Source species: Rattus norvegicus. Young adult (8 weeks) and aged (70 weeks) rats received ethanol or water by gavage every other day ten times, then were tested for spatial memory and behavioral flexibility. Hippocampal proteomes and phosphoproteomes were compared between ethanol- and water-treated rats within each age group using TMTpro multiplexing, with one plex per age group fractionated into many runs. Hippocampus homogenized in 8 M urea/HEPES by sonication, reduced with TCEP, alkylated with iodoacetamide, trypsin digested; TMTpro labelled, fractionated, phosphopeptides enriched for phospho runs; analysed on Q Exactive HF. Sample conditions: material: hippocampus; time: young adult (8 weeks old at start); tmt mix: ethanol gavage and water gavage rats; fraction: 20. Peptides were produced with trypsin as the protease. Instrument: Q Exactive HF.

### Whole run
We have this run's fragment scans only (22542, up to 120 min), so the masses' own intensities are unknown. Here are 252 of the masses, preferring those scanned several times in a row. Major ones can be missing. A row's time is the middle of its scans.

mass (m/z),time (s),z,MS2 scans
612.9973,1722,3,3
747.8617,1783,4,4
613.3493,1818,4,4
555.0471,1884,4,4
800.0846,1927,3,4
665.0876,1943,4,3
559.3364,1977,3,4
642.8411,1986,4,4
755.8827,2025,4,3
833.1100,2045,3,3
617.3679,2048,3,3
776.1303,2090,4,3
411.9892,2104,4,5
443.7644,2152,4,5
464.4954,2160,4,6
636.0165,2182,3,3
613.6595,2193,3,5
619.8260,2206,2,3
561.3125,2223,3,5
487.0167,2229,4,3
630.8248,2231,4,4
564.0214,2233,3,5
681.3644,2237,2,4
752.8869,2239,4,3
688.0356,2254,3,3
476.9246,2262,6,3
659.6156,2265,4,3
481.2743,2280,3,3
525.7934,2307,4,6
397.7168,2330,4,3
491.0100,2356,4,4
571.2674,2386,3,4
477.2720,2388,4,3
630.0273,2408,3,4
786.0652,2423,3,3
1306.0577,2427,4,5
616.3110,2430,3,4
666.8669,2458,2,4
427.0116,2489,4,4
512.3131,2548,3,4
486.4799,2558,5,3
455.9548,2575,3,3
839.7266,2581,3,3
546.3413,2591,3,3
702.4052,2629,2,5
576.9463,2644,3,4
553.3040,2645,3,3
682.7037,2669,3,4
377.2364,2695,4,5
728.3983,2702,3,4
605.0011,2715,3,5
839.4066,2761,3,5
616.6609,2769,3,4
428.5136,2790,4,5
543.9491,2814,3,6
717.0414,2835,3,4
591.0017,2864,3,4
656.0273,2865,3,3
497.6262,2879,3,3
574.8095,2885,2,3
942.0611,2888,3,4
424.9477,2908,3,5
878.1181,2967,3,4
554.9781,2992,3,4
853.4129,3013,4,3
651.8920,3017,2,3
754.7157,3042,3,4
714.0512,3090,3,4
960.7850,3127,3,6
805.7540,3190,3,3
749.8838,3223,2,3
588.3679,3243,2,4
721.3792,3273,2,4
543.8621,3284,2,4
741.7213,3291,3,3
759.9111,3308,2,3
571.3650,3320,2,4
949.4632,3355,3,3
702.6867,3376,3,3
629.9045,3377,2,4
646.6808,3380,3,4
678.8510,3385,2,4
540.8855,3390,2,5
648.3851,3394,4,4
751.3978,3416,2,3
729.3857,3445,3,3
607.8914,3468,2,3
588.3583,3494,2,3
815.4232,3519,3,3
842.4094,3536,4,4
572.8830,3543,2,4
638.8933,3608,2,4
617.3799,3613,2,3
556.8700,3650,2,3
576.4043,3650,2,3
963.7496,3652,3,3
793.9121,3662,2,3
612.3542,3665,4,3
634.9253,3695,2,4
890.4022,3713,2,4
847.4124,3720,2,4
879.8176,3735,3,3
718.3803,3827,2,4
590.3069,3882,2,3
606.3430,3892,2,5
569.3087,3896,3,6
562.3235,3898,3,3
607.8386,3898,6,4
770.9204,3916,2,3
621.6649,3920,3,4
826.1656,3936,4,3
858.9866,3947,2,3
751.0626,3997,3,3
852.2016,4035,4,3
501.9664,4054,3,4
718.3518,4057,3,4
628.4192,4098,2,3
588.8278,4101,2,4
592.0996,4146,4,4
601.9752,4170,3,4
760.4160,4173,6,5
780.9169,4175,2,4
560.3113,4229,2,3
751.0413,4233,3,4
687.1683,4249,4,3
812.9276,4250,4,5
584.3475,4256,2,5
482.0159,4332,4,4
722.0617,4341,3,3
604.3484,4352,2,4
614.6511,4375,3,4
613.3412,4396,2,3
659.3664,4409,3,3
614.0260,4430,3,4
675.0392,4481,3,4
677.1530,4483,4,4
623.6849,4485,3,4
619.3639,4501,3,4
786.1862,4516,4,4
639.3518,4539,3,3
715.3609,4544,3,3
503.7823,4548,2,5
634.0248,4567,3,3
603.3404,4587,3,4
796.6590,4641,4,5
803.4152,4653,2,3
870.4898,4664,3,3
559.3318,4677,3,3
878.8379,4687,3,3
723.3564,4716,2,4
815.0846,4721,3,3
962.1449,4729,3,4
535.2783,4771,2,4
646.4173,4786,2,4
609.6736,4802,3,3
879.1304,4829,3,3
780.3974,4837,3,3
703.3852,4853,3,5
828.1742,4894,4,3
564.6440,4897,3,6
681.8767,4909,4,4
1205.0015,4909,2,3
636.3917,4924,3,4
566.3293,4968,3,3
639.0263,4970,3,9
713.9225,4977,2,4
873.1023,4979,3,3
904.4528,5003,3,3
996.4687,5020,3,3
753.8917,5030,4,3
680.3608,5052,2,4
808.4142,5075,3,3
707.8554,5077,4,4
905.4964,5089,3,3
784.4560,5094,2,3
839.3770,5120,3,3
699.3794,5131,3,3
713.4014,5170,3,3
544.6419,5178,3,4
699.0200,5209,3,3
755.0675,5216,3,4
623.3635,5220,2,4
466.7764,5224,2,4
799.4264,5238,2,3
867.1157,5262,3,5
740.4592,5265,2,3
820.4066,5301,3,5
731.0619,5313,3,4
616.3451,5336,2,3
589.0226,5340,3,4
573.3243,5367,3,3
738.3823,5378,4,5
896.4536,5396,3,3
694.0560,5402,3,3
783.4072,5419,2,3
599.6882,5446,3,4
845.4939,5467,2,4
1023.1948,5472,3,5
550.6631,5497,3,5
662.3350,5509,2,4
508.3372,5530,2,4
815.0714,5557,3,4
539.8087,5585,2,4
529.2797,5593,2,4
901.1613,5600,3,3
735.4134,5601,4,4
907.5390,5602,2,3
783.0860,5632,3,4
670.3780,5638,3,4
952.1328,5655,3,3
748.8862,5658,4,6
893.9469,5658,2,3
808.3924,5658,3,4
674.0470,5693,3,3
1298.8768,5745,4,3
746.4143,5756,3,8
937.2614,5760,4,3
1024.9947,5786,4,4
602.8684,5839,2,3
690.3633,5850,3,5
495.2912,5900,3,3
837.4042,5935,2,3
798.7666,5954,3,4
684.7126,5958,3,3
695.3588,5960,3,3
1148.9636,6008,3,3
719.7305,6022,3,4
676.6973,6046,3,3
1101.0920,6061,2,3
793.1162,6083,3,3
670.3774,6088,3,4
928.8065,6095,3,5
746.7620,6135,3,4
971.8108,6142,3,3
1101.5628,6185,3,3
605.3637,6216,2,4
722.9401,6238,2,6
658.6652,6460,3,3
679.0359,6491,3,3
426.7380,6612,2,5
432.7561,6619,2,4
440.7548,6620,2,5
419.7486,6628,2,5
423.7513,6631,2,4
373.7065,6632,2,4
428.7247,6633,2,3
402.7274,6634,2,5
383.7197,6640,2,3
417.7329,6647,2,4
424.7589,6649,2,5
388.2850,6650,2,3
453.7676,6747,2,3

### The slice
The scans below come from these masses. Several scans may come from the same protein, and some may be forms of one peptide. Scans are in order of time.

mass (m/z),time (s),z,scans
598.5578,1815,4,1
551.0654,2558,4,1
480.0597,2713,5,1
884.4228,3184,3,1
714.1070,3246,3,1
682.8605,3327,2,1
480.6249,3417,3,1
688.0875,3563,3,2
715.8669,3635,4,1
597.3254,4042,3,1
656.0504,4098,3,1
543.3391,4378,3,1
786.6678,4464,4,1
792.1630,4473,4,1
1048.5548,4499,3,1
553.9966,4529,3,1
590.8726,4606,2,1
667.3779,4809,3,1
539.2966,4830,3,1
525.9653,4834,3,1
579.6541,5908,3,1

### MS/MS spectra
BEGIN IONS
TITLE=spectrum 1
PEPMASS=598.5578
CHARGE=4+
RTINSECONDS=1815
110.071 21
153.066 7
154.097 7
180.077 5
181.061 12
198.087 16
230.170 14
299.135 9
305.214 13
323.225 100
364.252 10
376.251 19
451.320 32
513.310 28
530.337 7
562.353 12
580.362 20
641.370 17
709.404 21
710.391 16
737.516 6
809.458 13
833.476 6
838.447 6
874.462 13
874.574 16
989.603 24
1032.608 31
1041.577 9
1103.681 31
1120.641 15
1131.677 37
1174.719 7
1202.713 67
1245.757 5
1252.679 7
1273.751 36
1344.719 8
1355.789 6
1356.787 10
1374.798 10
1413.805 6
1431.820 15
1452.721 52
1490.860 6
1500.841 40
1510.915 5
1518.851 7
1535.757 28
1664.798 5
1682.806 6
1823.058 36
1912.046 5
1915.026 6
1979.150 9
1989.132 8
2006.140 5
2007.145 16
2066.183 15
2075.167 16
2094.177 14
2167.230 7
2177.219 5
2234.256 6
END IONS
Best candidate: [TMTpro]-K[TMTpro]HN[Deamidated]MC[Carbamidomethyl]GDTEEEK[TMTpro]
Posterior probability: 99%
Ion assignments:
- imm(H), 110.071
- whole tag, 305.214
- y1+, 451.320
- y2-H2O+, 562.353
- y2+, 580.362
- y3+, 709.404
- b1+, 737.516
- y4+, 838.447
- b2+, 874.574
- b3+, 989.603
- b4+, 1120.641
- b7+, 1452.721
- b8-H2O+, 1535.757
- b9-H2O+, 1664.798
- b9+, 1682.806

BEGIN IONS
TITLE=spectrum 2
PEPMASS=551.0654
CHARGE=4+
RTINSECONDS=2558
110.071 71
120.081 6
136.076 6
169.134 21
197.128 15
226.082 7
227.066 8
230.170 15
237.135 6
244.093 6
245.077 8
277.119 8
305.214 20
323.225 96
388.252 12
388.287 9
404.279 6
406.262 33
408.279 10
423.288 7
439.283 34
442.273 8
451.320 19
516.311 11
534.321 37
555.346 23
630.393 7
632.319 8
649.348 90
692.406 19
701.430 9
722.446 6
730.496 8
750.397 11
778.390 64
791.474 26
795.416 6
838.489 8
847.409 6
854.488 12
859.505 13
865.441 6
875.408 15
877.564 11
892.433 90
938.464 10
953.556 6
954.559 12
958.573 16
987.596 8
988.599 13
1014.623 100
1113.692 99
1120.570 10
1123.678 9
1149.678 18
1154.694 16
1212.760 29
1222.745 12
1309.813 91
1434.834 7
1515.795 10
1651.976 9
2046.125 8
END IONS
Best candidate: unknown

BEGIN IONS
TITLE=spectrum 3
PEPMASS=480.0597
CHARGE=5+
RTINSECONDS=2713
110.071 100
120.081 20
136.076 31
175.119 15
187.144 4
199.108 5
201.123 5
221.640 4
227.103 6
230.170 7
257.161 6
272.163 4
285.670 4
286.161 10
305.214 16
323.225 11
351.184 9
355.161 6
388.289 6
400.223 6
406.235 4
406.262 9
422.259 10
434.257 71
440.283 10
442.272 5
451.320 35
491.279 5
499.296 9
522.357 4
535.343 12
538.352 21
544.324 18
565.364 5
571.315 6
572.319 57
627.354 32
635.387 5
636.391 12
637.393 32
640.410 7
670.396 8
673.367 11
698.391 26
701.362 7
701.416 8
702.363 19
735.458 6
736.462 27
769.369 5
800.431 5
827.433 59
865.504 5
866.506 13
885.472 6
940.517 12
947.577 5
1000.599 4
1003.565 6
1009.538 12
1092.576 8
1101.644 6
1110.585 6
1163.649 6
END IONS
Best candidate: [TMTpro]-HGAGAEISTVNPEQYSK[TMTpro]
Posterior probability: 99%
Ion assignments:
- imm(H), 110.071
- imm(Y), 136.076
- int PE-CO, 199.108
- int IS, 201.123
- b1++, 221.640
- int PE, 227.103
- b3++, 285.670
- whole tag, 305.214
- int PEQ, 355.161
- y4-H2O++, 406.235
- b1+, 442.272
- y1+, 451.320
- b2+, 499.296
- y2+, 538.352
- b4+, 627.354
- a5+, 670.396
- b5+, 698.391
- y3+, 701.416
- b6+, 827.433
- y13++, 885.472
- b7+, 940.517
- b8-H2O+, 1009.538
- b9-H2O+, 1110.585

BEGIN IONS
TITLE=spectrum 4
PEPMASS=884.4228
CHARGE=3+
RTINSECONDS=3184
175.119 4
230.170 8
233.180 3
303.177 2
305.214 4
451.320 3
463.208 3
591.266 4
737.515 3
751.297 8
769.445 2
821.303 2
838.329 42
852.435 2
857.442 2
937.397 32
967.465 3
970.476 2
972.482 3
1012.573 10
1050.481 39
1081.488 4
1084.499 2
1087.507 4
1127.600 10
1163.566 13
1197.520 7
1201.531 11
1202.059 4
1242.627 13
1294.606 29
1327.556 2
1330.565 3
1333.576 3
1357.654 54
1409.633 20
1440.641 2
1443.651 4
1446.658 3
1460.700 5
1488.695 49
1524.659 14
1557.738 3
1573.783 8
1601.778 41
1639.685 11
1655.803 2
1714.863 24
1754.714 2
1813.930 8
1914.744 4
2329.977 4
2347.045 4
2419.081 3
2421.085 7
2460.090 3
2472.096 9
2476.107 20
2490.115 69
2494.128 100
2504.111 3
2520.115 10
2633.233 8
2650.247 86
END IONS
Best candidate: [TMTpro]-K[TMTpro]C[Carbamidomethyl]DDDDMILVSC[Carbamidomethyl]QC[Carbamidomethyl]AGR
Posterior probability: 99%
Ion assignments:
- y1+, 175.119
- y3+, 303.177
- whole tag, 305.214
- y4+, 463.208
- y5+, 591.266
- b1+, 737.515
- y6+, 751.297
- y7-NH3+, 821.303
- y7+, 838.329
- y8+, 937.397
- b3+, 1012.573
- y9+, 1050.481
- b4+, 1127.600
- y10+, 1163.566
- b15-NH3++, 1202.059
- b5+, 1242.627
- y11+, 1294.606
- b6+, 1357.654
- y12+, 1409.633
- a7+, 1460.700
- b7+, 1488.695
- y13+, 1524.659
- a8+, 1573.783
- b8+, 1601.778
- y14+, 1639.685
- b9+, 1714.863
- y15+, 1754.714
- b10+, 1813.930
- y16+, 1914.744

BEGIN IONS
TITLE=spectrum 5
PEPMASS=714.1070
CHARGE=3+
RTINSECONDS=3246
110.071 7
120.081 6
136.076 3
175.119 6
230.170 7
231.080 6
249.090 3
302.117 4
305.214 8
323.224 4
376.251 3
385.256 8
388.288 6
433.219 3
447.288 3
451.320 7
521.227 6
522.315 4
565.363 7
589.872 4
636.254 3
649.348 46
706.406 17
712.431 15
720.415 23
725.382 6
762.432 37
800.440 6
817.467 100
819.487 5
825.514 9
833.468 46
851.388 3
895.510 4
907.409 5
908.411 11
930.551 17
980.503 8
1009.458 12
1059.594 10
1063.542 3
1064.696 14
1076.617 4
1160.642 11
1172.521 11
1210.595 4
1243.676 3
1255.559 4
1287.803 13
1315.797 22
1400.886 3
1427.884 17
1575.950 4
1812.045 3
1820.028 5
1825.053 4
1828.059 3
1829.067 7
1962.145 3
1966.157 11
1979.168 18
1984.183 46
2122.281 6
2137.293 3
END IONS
Best candidate: [TMTpro]-IK[TMTpro]VDNHLFNK[TMTpro]
Posterior probability: 99%
Ion assignments:
- imm(H), 110.071
- imm(F), 120.081
- whole tag, 305.214
- y1+, 451.320
- y2+, 565.363
- b5++, 589.872
- y3+, 712.431
- y4+, 825.514
- y6-NH3+, 1059.594
- b4+, 1064.696
- y6+, 1076.617
- a6+, 1287.803
- b6+, 1315.797
- b8+, 1575.950
Apparently also in the isolation window: [TMTpro]-AASDIAM[Oxidation]TELPPTHPIR, charge 3, m/z 714.05; its peaks: y1+ 175.119, y3+ 385.256, b2+ 447.288, y4+ 522.315, b4+ 649.348, y6+ 720.415, b5+ 762.432, y7+ 817.467, b6+ 833.468, y8+ 930.551, b7+ 980.503, y10+ 1160.642, b9+ 1210.595

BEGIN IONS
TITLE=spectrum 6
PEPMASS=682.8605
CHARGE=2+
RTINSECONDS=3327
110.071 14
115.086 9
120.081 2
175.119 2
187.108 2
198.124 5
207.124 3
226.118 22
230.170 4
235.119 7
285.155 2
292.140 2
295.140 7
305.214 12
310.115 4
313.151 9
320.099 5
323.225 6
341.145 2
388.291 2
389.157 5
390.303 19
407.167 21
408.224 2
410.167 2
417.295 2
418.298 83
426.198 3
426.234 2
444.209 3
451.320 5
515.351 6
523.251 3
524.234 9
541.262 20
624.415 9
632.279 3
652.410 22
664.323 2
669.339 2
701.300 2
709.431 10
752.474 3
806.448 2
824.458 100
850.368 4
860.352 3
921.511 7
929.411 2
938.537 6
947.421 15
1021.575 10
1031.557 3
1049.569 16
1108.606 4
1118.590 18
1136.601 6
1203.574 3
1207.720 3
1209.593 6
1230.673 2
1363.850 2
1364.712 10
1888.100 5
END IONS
Best candidate: none found

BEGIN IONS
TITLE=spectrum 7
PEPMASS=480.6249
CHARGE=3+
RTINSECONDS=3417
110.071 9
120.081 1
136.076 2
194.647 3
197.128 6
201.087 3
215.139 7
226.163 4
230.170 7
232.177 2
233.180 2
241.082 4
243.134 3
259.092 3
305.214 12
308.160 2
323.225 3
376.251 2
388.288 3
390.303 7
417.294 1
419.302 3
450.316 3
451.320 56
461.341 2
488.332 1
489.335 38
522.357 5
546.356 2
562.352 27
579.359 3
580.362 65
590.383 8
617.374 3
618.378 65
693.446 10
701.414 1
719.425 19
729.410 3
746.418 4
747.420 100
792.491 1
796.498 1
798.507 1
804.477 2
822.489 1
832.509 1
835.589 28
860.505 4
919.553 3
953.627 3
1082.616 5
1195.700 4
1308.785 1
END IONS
Best candidate: [TMTpro]-LAEEIEK[TMTpro]
Posterior probability: 60%
Alternative assignments: [TMTpro]-LAEELEK[TMTpro] (prob. 35%)
The sequence fits with Ile and with Leu.
Ion assignments (first sequence):
- int AE, 201.087
- int EI-CO, 215.139
- y1++, 226.163
- int EE-H2O, 241.082
- int EI, 243.134
- int EE, 259.092
- whole tag, 305.214
- a1+, 390.303
- y1+, 451.320
- a2+, 461.341
- b2+, 489.335
- y2-H2O+, 562.352
- y2+, 580.362
- a3+, 590.383
- b3+, 618.378
- y3+, 693.446
- a4+, 719.425
- b4-H2O+, 729.410
- b4+, 747.420
- y4-H2O+, 804.477
- y4+, 822.489
- a5+, 832.509
- b5+, 860.505

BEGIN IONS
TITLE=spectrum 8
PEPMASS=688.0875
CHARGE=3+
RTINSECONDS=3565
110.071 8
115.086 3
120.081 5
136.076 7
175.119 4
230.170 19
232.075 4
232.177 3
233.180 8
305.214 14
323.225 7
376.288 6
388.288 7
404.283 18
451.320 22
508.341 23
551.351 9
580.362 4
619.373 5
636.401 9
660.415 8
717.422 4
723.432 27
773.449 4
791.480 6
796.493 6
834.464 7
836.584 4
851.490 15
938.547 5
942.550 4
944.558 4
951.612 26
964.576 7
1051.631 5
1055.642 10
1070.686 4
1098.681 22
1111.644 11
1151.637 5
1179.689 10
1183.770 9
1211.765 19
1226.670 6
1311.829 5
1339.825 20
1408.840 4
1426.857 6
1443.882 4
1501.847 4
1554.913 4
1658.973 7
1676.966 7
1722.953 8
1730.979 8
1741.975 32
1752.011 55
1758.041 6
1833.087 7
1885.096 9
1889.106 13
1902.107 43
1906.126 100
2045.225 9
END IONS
Best candidate: [TMTpro]-VK[TMTpro]DFLQSQGK[TMTpro]
Posterior probability: 99%
Ion assignments:
- imm(F), 120.081
- whole tag, 305.214
- a1+, 376.288
- b1+, 404.283
- y1+, 451.320
- y2+, 508.341
- y3-NH3+, 619.373
- y3+, 636.401
- y4+, 723.432
- y5-NH3+, 834.464
- b2+, 836.584
- y5+, 851.490
- b3+, 951.612
- y6+, 964.576
- a4+, 1070.686
- b4+, 1098.681
- y7+, 1111.644
- a5+, 1183.770
- b5+, 1211.765
- y8+, 1226.670
- a6+, 1311.829
- b6+, 1339.825
- b7-H2O+, 1408.840
- b7+, 1426.857
- b8+, 1554.913
- y9+, 1658.973

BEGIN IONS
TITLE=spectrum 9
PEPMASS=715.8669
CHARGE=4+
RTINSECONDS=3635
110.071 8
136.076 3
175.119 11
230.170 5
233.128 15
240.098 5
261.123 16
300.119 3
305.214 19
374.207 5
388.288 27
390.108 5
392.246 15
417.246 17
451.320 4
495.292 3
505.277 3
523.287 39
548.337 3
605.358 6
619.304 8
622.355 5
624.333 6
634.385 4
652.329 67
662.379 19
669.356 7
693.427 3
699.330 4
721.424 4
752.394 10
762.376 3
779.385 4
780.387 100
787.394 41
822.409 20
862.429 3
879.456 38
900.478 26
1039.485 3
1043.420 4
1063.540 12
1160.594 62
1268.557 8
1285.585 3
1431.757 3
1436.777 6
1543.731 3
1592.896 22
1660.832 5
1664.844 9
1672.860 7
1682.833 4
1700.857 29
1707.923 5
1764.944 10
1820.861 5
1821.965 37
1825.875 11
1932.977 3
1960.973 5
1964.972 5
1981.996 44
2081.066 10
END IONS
Best candidate: [TMTpro]-SMEQVC[Carbamidomethyl]GGDK[TMTpro]PYIAPSDLER
Posterior probability: 99%
Ion assignments:
- imm(Y), 136.076
- y1+, 175.119
- int PY-CO, 233.128
- int PY, 261.123
- int PSD, 300.119
- whole tag, 305.214
- int PYI, 374.207
- int C[Carbamidomethyl]GGD, 390.108
- b1+, 392.246
- y3+, 417.246
- a2+, 495.292
- b2-H2O+, 505.277
- b2+, 523.287
- int DK[TMTpro], 548.337
- int GDK[TMTpro], 605.358
- y5+, 619.304
- a3+, 624.333
- b3+, 652.329
- int GGDK[TMTpro], 662.379
- int K[TMTpro]PY, 693.427
- y6-NH3+, 699.330
- a4+, 752.394
- b4-H2O+, 762.376
- b4+, 780.387
- y7+, 787.394
- b5-NH3+, 862.429
- b5+, 879.456
- y8+, 900.478
- b6+, 1039.485
- y9+, 1063.540
- y10+, 1160.594
- b9+, 1268.557
- y11+, 1592.896
- a10+, 1672.860
- b10-H2O+, 1682.833
- b10+, 1700.857
- y12+, 1707.923
- y13+, 1764.944
- y14+, 1821.965
- a12+, 1932.977
- b12+, 1960.973
- y15-NH3+, 1964.972
- y15+, 1981.996
- y16+, 2081.066

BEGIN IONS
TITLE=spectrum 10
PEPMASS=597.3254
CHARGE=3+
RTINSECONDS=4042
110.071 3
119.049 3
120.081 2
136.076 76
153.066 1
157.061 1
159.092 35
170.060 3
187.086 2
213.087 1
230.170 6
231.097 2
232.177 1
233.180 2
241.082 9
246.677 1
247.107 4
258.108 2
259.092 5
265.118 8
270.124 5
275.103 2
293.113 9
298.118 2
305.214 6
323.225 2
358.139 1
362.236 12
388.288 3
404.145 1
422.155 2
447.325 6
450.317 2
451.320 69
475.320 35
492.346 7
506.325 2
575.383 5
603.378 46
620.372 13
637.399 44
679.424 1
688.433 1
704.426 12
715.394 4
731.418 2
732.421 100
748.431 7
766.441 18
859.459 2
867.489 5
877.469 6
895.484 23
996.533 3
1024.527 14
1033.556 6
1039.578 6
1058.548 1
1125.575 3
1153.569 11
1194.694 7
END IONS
Best candidate: [TMTpro]-GLQEYEEWK[TMTpro]
Posterior probability: 99%
Ion assignments:
- imm(Y), 136.076
- imm(W), 159.092
- int EE-CO, 231.097
- int EE-H2O, 241.082
- int QE, 258.108
- int EE, 259.092
- int EY-CO, 265.118
- int EY-H2O, 275.103
- int EY, 293.113
- whole tag, 305.214
- b1+, 362.236
- int EYE-H2O, 404.145
- int EYE, 422.155
- a2+, 447.325
- y1+, 451.320
- b2+, 475.320
- a3+, 575.383
- b3+, 603.378
- y2-NH3+, 620.372
- y2+, 637.399
- a4+, 704.426
- b4-NH3+, 715.394
- b4+, 732.421
- y3-H2O+, 748.431
- y3+, 766.441
- a5+, 867.489
- b5-H2O+, 877.469
- b5+, 895.484
- a6+, 996.533
- b6+, 1024.527
- y5+, 1058.548
- a7+, 1125.575
- b7+, 1153.569

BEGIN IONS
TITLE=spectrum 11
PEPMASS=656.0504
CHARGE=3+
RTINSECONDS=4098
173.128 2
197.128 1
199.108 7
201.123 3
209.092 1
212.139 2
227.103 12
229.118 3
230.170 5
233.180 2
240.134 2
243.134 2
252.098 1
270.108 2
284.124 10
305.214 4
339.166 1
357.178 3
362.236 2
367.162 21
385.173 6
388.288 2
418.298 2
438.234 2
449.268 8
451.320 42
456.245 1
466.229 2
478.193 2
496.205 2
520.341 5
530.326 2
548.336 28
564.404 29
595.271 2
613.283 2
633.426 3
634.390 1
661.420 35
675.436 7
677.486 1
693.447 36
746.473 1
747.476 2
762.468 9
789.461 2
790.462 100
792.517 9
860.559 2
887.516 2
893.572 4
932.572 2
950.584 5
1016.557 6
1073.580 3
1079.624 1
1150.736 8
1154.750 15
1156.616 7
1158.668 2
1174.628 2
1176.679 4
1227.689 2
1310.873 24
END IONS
Best candidate: [TMTpro]-GSVLEPEGTVEIK[TMTpro]
Posterior probability: 99%
Ion assignments:
- int TV-CO, 173.128
- int EP-CO, 199.108
- int TV, 201.123
- int EP-H2O, 209.092
- int EP, 227.103
- int VE, 229.118
- int LE, 243.134
- int PEG, 284.124
- whole tag, 305.214
- b1+, 362.236
- int PEGT, 385.173
- b2+, 449.268
- y1+, 451.320
- a3+, 520.341
- b3-H2O+, 530.326
- b3+, 548.336
- y2+, 564.404
- int PEGTVE, 613.283
- a4+, 633.426
- b4+, 661.420
- y3-H2O+, 675.436
- y3+, 693.447
- a5+, 762.468
- b5+, 790.462
- y4+, 792.517
- b6+, 887.516
- y6-H2O+, 932.572
- y6+, 950.584
- b7+, 1016.557
- b8+, 1073.580
- y7+, 1079.624
- b9-H2O+, 1156.616
- y8-H2O+, 1158.668
- b9+, 1174.628
- y8+, 1176.679

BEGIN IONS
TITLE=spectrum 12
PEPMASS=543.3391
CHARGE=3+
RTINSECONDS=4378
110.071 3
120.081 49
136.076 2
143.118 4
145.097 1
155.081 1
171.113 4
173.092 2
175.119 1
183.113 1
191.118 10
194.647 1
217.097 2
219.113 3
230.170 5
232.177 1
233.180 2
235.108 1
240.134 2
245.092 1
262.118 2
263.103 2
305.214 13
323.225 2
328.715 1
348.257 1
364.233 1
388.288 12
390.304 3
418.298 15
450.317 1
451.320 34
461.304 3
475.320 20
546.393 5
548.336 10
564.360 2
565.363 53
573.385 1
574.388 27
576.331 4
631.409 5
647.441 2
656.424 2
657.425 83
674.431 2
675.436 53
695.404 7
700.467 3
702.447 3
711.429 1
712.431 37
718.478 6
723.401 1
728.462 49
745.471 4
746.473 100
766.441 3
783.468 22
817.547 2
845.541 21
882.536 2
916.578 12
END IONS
Best candidate: [TMTpro]-IGVTAVAFNK[TMTpro]
Posterior probability: 99%
Ion assignments:
- imm(F), 120.081
- int AV-CO, 143.118
- int TA-CO, 145.097
- int TA-H2O, 155.081
- int AV, 171.113
- int TA, 173.092
- int AF-CO, 191.118
- int AF, 219.113
- int FN, 262.118
- whole tag, 305.214
- a1+, 390.304
- b1+, 418.298
- y1+, 451.320
- b2+, 475.320
- a3+, 546.393
- y2-NH3+, 548.336
- y2+, 565.363
- b3+, 574.388
- a4+, 647.441
- b4-H2O+, 657.425
- b4+, 675.436
- y3-NH3+, 695.404
- y3+, 712.431
- a5+, 718.478
- b5-H2O+, 728.462
- b5+, 746.473
- y4-NH3+, 766.441
- y4+, 783.468
- a6+, 817.547
- b6+, 845.541
- y5+, 882.536
- b7+, 916.578

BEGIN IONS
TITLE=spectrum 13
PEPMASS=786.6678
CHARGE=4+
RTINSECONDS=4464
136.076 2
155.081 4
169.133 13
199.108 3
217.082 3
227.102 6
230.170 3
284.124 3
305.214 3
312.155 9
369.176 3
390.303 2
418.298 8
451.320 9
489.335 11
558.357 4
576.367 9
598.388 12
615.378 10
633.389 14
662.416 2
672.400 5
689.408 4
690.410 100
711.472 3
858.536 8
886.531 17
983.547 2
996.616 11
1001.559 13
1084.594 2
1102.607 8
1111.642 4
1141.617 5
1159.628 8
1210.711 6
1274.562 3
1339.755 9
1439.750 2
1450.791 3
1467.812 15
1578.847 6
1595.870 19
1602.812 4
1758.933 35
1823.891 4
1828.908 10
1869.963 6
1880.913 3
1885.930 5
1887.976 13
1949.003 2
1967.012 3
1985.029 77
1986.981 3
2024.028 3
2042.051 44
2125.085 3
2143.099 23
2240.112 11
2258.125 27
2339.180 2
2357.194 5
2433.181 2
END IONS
Best candidate: [TMTpro]-LASGGPVDTGPEYQQEVDRELFK[TMTpro]
Posterior probability: 99%
Ion assignments:
- imm(Y), 136.076
- int GP, 155.081
- int PE-CO, 199.108
- int DT, 217.082
- int PE, 227.102
- int GPE, 284.124
- whole tag, 305.214
- int PVD, 312.155
- int GPVD, 369.176
- a1+, 390.303
- b1+, 418.298
- y1+, 451.320
- b2+, 489.335
- b3-H2O+, 558.357
- b3+, 576.367
- y2+, 598.388
- b4-H2O+, 615.378
- b4+, 633.389
- a5+, 662.416
- b5-H2O+, 672.400
- b5+, 690.410
- y3+, 711.472
- a7+, 858.536
- b7+, 886.531
- b8-H2O+, 983.547
- y5+, 996.616
- b8+, 1001.559
- b9-H2O+, 1084.594
- b9+, 1102.607
- y6+, 1111.642
- b10-H2O+, 1141.617
- b10+, 1159.628
- y7+, 1210.711
- y8+, 1339.755
- y9-NH3+, 1450.791
- y9+, 1467.812
- y10-NH3+, 1578.847
- y10+, 1595.870
- y11+, 1758.933
- y12-H2O+, 1869.963
- y12+, 1887.976
- y13-H2O+, 1967.012
- y13+, 1985.029
- y14-H2O+, 2024.028
- y14+, 2042.051
- y15-H2O+, 2125.085
- y15+, 2143.099
- y16-H2O+, 2240.112
- y16+, 2258.125
- y17-H2O+, 2339.180
- y17+, 2357.194
- b20+, 2433.181

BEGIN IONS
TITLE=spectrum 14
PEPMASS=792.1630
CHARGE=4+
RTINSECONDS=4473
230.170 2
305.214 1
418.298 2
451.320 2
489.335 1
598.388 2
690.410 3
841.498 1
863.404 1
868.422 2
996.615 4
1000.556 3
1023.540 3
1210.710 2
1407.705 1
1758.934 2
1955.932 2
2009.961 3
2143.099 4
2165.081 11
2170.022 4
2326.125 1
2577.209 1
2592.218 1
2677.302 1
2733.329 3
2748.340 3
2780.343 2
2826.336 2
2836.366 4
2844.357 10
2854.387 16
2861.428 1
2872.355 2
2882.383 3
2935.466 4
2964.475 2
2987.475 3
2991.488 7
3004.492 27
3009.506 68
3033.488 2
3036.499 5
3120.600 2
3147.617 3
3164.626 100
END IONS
Best candidate: [TMTpro]-LASGGPVDTGPEYQQEVDRELFK[TMTpro] + a sodium ion in place of a proton (+21.982 Da) (site open)
Posterior probability: 40%
Ion assignments:
- whole tag, 305.214
- b1+, 418.298
- y1+, 451.320
- b2+, 489.335
- y2+, 598.388
- b5+, 690.410
- y5+, 996.615
- b8+, 1023.540
- y7+, 1210.710
- b12+, 1407.705
- y11+, 1758.934
- b16+, 1955.932
- y15+, 2143.099
- b18+, 2170.022
- b19+, 2326.125
- y21+, 2677.302
- y22+, 2748.340

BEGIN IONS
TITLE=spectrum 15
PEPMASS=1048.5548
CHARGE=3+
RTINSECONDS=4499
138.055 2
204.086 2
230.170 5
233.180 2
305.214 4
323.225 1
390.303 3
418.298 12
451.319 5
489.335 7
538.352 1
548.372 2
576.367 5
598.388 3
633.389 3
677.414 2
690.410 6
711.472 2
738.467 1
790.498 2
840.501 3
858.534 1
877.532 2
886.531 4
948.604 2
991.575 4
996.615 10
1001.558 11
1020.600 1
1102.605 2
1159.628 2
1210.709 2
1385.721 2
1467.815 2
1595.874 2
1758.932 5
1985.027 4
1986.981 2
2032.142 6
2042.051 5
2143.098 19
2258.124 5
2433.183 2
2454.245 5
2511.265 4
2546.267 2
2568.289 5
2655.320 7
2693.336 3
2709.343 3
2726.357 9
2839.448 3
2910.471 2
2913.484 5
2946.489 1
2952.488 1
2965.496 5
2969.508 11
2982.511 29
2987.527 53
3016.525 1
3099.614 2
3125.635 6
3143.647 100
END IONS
Same neutral mass as scan 13, at another charge. The peaks in common include scan 13's y7+, y9+, y10+, y11+, y13+, y14+, y15+ and y16+.
Best candidate: [TMTpro]-LASGGPVDTGPEYQQEVDRELFK[TMTpro]
Posterior probability: 99%
Ion assignments:
- whole tag, 305.214
- a1+, 390.303
- b1+, 418.298
- y1+, 451.319
- b2+, 489.335
- a3+, 548.372
- b3+, 576.367
- y2+, 598.388
- b4+, 633.389
- b5+, 690.410
- y3+, 711.472
- a7+, 858.534
- b7+, 886.531
- y5+, 996.615
- b8+, 1001.558
- b9+, 1102.605
- b10+, 1159.628
- y7+, 1210.709
- b12+, 1385.721
- y9+, 1467.815
- y10+, 1595.874
- y11+, 1758.932
- y13+, 1985.027
- y14+, 2042.051
- y15+, 2143.098
- y16+, 2258.124
- b20+, 2433.183
- y18+, 2454.245
- y19+, 2511.265
- b21+, 2546.267
- y20+, 2568.289
- y21+, 2655.320
- b22+, 2693.336
- y22-NH3+, 2709.343
- y22+, 2726.357
- precursor+, 3143.647

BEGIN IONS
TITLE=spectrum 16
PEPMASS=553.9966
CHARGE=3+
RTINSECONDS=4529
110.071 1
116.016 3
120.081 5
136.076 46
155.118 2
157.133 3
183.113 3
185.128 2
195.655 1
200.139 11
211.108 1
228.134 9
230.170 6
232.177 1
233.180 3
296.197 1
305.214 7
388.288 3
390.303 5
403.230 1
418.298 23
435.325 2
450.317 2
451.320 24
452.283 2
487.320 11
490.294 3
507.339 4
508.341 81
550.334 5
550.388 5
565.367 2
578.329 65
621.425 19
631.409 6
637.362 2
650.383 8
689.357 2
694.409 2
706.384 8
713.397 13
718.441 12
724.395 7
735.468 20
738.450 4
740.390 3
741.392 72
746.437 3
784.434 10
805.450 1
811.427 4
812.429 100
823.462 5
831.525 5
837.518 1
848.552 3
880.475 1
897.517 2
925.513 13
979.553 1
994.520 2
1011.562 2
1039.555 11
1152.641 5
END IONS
Best candidate: [TMTpro]-IC[Carbamidomethyl]YAINLGK[TMTpro]
Posterior probability: 99%
Ion assignments:
- imm(Y), 136.076
- int AI-CO, 157.133
- int AI, 185.128
- int IN-CO, 200.139
- int IN, 228.134
- whole tag, 305.214
- a1+, 390.303
- b1+, 418.298
- y1+, 451.320
- y2+, 508.341
- a2+, 550.334
- b2+, 578.329
- y3+, 621.425
- a3+, 713.397
- y4-NH3+, 718.441
- y4+, 735.468
- b3+, 741.392
- a4+, 784.434
- b4+, 812.429
- y5-NH3+, 831.525
- y5+, 848.552
- a5+, 897.517
- b5+, 925.513
- a6+, 1011.562
- b6+, 1039.555
- b7+, 1152.641

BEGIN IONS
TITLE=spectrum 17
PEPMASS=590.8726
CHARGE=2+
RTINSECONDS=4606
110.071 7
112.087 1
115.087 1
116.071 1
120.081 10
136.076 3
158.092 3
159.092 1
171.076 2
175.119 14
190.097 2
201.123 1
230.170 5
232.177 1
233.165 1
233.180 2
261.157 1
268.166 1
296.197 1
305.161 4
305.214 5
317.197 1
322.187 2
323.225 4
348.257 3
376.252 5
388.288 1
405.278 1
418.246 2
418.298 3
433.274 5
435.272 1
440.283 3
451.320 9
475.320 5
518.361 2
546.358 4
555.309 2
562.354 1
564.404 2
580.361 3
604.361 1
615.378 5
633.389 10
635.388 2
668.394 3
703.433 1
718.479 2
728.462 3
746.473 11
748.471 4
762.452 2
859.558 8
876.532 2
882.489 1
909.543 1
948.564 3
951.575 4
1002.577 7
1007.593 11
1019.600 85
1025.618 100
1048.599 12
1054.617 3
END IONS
Best candidate: [TMTpro]-QLSILFR
Posterior probability: 99%
Ion assignments:
- imm(R-NH3), 112.087
- imm(F), 120.081
- y1-NH3+, 158.092
- y1+, 175.119
- y2-NH3+, 305.161
- whole tag, 305.214
- y2+, 322.187
- a1+, 405.278
- y3-NH3+, 418.246
- b1+, 433.274
- y3+, 435.272
- a2+, 518.361
- b2+, 546.358
- b3-H2O+, 615.378
- b3+, 633.389
- y5+, 635.388
- a4+, 718.479
- b4-H2O+, 728.462
- b4+, 746.473
- y6+, 748.471
- b5+, 859.558

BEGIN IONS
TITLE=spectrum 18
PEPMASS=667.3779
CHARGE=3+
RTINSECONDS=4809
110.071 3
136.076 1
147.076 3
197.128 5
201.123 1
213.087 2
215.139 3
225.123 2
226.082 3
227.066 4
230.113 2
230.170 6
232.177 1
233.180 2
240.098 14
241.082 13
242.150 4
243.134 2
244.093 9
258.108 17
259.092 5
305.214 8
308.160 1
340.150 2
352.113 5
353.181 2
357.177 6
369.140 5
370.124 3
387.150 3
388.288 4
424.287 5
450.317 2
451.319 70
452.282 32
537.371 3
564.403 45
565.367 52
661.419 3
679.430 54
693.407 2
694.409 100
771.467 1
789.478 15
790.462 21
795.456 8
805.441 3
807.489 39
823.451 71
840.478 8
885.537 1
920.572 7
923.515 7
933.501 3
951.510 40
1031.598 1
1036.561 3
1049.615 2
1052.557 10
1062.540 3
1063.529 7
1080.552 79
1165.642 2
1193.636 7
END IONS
Best candidate: [TMTpro]-FLEEQEIQDLK[TMTpro]
Posterior probability: 99%
Ion assignments:
- int LE-CO, 215.139
- int LE-H2O, 225.123
- int EQ-CO, 230.113
- int EQ-H2O, 240.098
- int EE-H2O, 241.082
- int IQ, 242.150
- int LE, 243.134
- int QD, 244.093
- int EQ, 258.108
- int EE, 259.092
- whole tag, 305.214
- int IQD, 357.177
- int EEQ-H2O, 369.140
- int EEQ, 387.150
- a1+, 424.287
- y1+, 451.319
- b1+, 452.282
- a2+, 537.371
- y2+, 564.403
- b2+, 565.367
- y3-H2O+, 661.419
- y3+, 679.430
- b3+, 694.409
- y4-H2O+, 789.478
- y4-NH3+, 790.462
- a4+, 795.456
- b4-H2O+, 805.441
- y4+, 807.489
- b4+, 823.451
- y5+, 920.572
- a5+, 923.515
- b5-H2O+, 933.501
- b5+, 951.510
- y6-H2O+, 1031.598
- y6+, 1049.615
- a6+, 1052.557
- b6-H2O+, 1062.540
- b6-NH3+, 1063.529
- b6+, 1080.552
- a7+, 1165.642
- b7+, 1193.636

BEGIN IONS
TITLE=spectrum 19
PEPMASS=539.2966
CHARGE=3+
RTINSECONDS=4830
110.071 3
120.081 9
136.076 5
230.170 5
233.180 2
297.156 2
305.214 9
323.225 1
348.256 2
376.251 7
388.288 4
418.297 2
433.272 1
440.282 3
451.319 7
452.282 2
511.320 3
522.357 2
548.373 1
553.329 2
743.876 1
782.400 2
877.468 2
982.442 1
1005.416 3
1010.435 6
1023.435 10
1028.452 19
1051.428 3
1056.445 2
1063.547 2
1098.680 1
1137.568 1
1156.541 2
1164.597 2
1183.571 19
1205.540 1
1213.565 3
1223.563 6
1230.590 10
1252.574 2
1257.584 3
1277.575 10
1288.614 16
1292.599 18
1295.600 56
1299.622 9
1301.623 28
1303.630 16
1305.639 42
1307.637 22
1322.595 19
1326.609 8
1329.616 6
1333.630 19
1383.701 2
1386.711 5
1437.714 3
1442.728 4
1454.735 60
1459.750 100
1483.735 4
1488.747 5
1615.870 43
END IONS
Best candidate: [TMTpro]-FTWFAGEK[TMTpro] and a sodium ion in place of a proton (+21.982 Da), position not fixed by the fragments
Posterior probability: 25%
Ion assignments:
- imm(F), 120.081
- whole tag, 305.214
- y1+, 451.319
- b1+, 452.282
- b2+, 553.329
- y5+, 877.468
- y6+, 1063.547
- y7+, 1164.597
- precursor+, 1615.870

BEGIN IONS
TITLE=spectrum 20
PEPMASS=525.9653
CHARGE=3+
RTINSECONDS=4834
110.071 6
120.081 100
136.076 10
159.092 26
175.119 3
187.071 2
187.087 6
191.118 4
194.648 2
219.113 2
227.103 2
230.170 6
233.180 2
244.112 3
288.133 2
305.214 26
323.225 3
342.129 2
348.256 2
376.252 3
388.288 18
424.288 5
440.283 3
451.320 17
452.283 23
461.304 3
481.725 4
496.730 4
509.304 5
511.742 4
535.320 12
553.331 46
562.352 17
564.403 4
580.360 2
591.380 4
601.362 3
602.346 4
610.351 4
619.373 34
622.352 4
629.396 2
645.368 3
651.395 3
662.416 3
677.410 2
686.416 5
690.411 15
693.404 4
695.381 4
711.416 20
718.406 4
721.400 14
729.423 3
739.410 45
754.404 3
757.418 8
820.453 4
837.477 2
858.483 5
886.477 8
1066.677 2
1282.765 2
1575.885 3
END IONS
Best candidate: [TMTpro]-FTWFAGE[Dehydrated]K[TMTpro]
Posterior probability: 85%
Ion assignments:
- imm(F), 120.081
- imm(W), 159.092
- int FA-CO, 191.118
- int FA, 219.113
- int TW, 288.133
- whole tag, 305.214
- a1+, 424.288
- y1+, 451.320
- b1+, 452.283
- b2-H2O+, 535.320
- b2+, 553.331
- y2+, 562.352
- y3-H2O+, 601.362
- y3-NH3+, 602.346
- y3+, 619.373
- y4+, 690.411
- a3+, 711.416
- b3-H2O+, 721.400
- b3+, 739.410
- y5-NH3+, 820.453
- y5+, 837.477
- a4+, 858.483
- b4+, 886.477
- precursor+, 1575.885

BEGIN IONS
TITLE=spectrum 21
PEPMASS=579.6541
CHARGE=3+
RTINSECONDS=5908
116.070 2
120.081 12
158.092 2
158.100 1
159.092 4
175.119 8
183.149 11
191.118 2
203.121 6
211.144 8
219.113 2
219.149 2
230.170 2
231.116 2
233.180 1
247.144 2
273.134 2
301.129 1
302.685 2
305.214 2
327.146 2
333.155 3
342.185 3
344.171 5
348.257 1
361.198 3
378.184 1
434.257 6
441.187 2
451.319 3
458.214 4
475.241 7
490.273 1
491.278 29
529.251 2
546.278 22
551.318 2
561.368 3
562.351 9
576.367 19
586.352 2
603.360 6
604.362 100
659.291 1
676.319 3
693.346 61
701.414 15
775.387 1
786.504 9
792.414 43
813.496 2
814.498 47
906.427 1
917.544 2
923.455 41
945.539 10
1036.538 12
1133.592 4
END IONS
Best candidate: [TMTpro]-EGLPLMVFANWR
Posterior probability: 99%
Ion assignments:
- imm(F), 120.081
- y1-NH3+, 158.092
- imm(W), 159.092
- y1+, 175.119
- int LP-CO, 183.149
- int FA-CO, 191.118
- int MV-CO, 203.121
- int LP, 211.144
- int FA, 219.113
- int VF-CO, 219.149
- int MV, 231.116
- int VF, 247.144
- int NW-CO, 273.134
- int NW, 301.129
- whole tag, 305.214
- int FAN, 333.155
- int PLM, 342.185
- y2-NH3+, 344.171
- y2+, 361.198
- int MVF, 378.184
- b1+, 434.257
- y3-NH3+, 458.214
- y3+, 475.241
- b2+, 491.278
- y4-NH3+, 529.251
- y4+, 546.278
- a3+, 576.367
- b3-H2O+, 586.352
- b3+, 604.362
- y5-NH3+, 676.319
- y5+, 693.346
- b4+, 701.414
- y6-NH3+, 775.387
- a5+, 786.504
- y6+, 792.414
- b5+, 814.498
- y7-NH3+, 906.427
- a6+, 917.544
- y7+, 923.455
- b6+, 945.539
- y8+, 1036.538
- y9+, 1133.592

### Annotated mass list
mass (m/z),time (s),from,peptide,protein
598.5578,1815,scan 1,[TMTpro]-K[TMTpro]HN[Deamidated]MC[Carbamidomethyl]GDTEEEK[TMTpro],Gstm5
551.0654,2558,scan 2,no label,-
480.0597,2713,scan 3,[TMTpro]-HGAGAEISTVNPEQYSK[TMTpro],Pip4k2b (or a close relative)
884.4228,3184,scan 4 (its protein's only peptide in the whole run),[TMTpro]-K[TMTpro]C[Carbamidomethyl]DDDDMILVSC[Carbamidomethyl]QC[Carbamidomethyl]AGR,Nrip3 (rests on one peptide)
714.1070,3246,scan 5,[TMTpro]-IK[TMTpro]VDNHLFNK[TMTpro],Pip4k2b (or a close relative)
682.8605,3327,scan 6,no label,-
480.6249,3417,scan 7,[TMTpro]-LAEEIEK[TMTpro] (I or L uncertain),Ppfia2 (or a close relative)
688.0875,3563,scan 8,[TMTpro]-VK[TMTpro]DFLQSQGK[TMTpro],Rnpep
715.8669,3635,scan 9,[TMTpro]-SMEQVC[Carbamidomethyl]GGDK[TMTpro]PYIAPSDLER,Atl2
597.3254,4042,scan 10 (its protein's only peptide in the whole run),[TMTpro]-GLQEYEEWK[TMTpro],Nos1 (rests on one peptide)
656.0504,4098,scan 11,[TMTpro]-GSVLEPEGTVEIK[TMTpro],Acaca
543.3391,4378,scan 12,[TMTpro]-IGVTAVAFNK[TMTpro],Atp5pf
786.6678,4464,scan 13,[TMTpro]-LASGGPVDTGPEYQQEVDRELFK[TMTpro],Atp5pf
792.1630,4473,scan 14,"[TMTpro]-LASGGPVDTGPEYQQEVDRELFK[TMTpro] and a sodium ion in place of a proton (+21.982 Da), position not fixed by the fragments (only a guess)","Atp5pf, if the peptide is right"
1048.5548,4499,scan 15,[TMTpro]-LASGGPVDTGPEYQQEVDRELFK[TMTpro],Atp5pf
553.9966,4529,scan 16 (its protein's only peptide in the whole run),[TMTpro]-IC[Carbamidomethyl]YAINLGK[TMTpro],Appl2 (rests on one peptide)
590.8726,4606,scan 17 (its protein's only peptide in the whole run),[TMTpro]-QLSILFR,Med30 (rests on one peptide)
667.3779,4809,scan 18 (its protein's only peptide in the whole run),[TMTpro]-FLEEQEIQDLK[TMTpro],Pfkfb2 (rests on one peptide)
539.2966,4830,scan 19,[TMTpro]-FTWFAGEK[TMTpro] with a sodium ion in place of a proton (+21.982 Da) (unlocalised) (only a guess),"Gstm5, if the peptide is right"
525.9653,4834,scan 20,[TMTpro]-FTWFAGE[Dehydrated]K[TMTpro],Gstm5
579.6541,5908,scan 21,[TMTpro]-EGLPLMVFANWR,Acaca

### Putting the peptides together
- Scans 1 and 20: 2 peptides of Glutathione S-transferase Mu 5 (Gstm5, Q9Z1B2). These scans cover residues 87-98 and 149-156 of its 225 residues. Scan 19 may belong here too.
- Scans 3 and 5: 2 peptides of Phosphatidylinositol 5-phosphate 4-kinase type-2 beta (Pip4k2b, O88377). These scans cover residues 77-86 and 389-405 of its 416 residues. Each could also come from a close relative.
- Scans 11 and 21: 2 peptides of Acetyl-CoA carboxylase 1 (Acaca, P11497). These scans cover residues 2035-2046 and 2114-2126 of its 2345 residues.
- Scans 12, 13 and 15: 2 peptides of ATP synthase peripheral stalk subunit F6, mitochondrial (Atp5pf, P21571). These scans cover residues 25-34 and 55-77 of its 108 residues. Scan 14 may belong here too.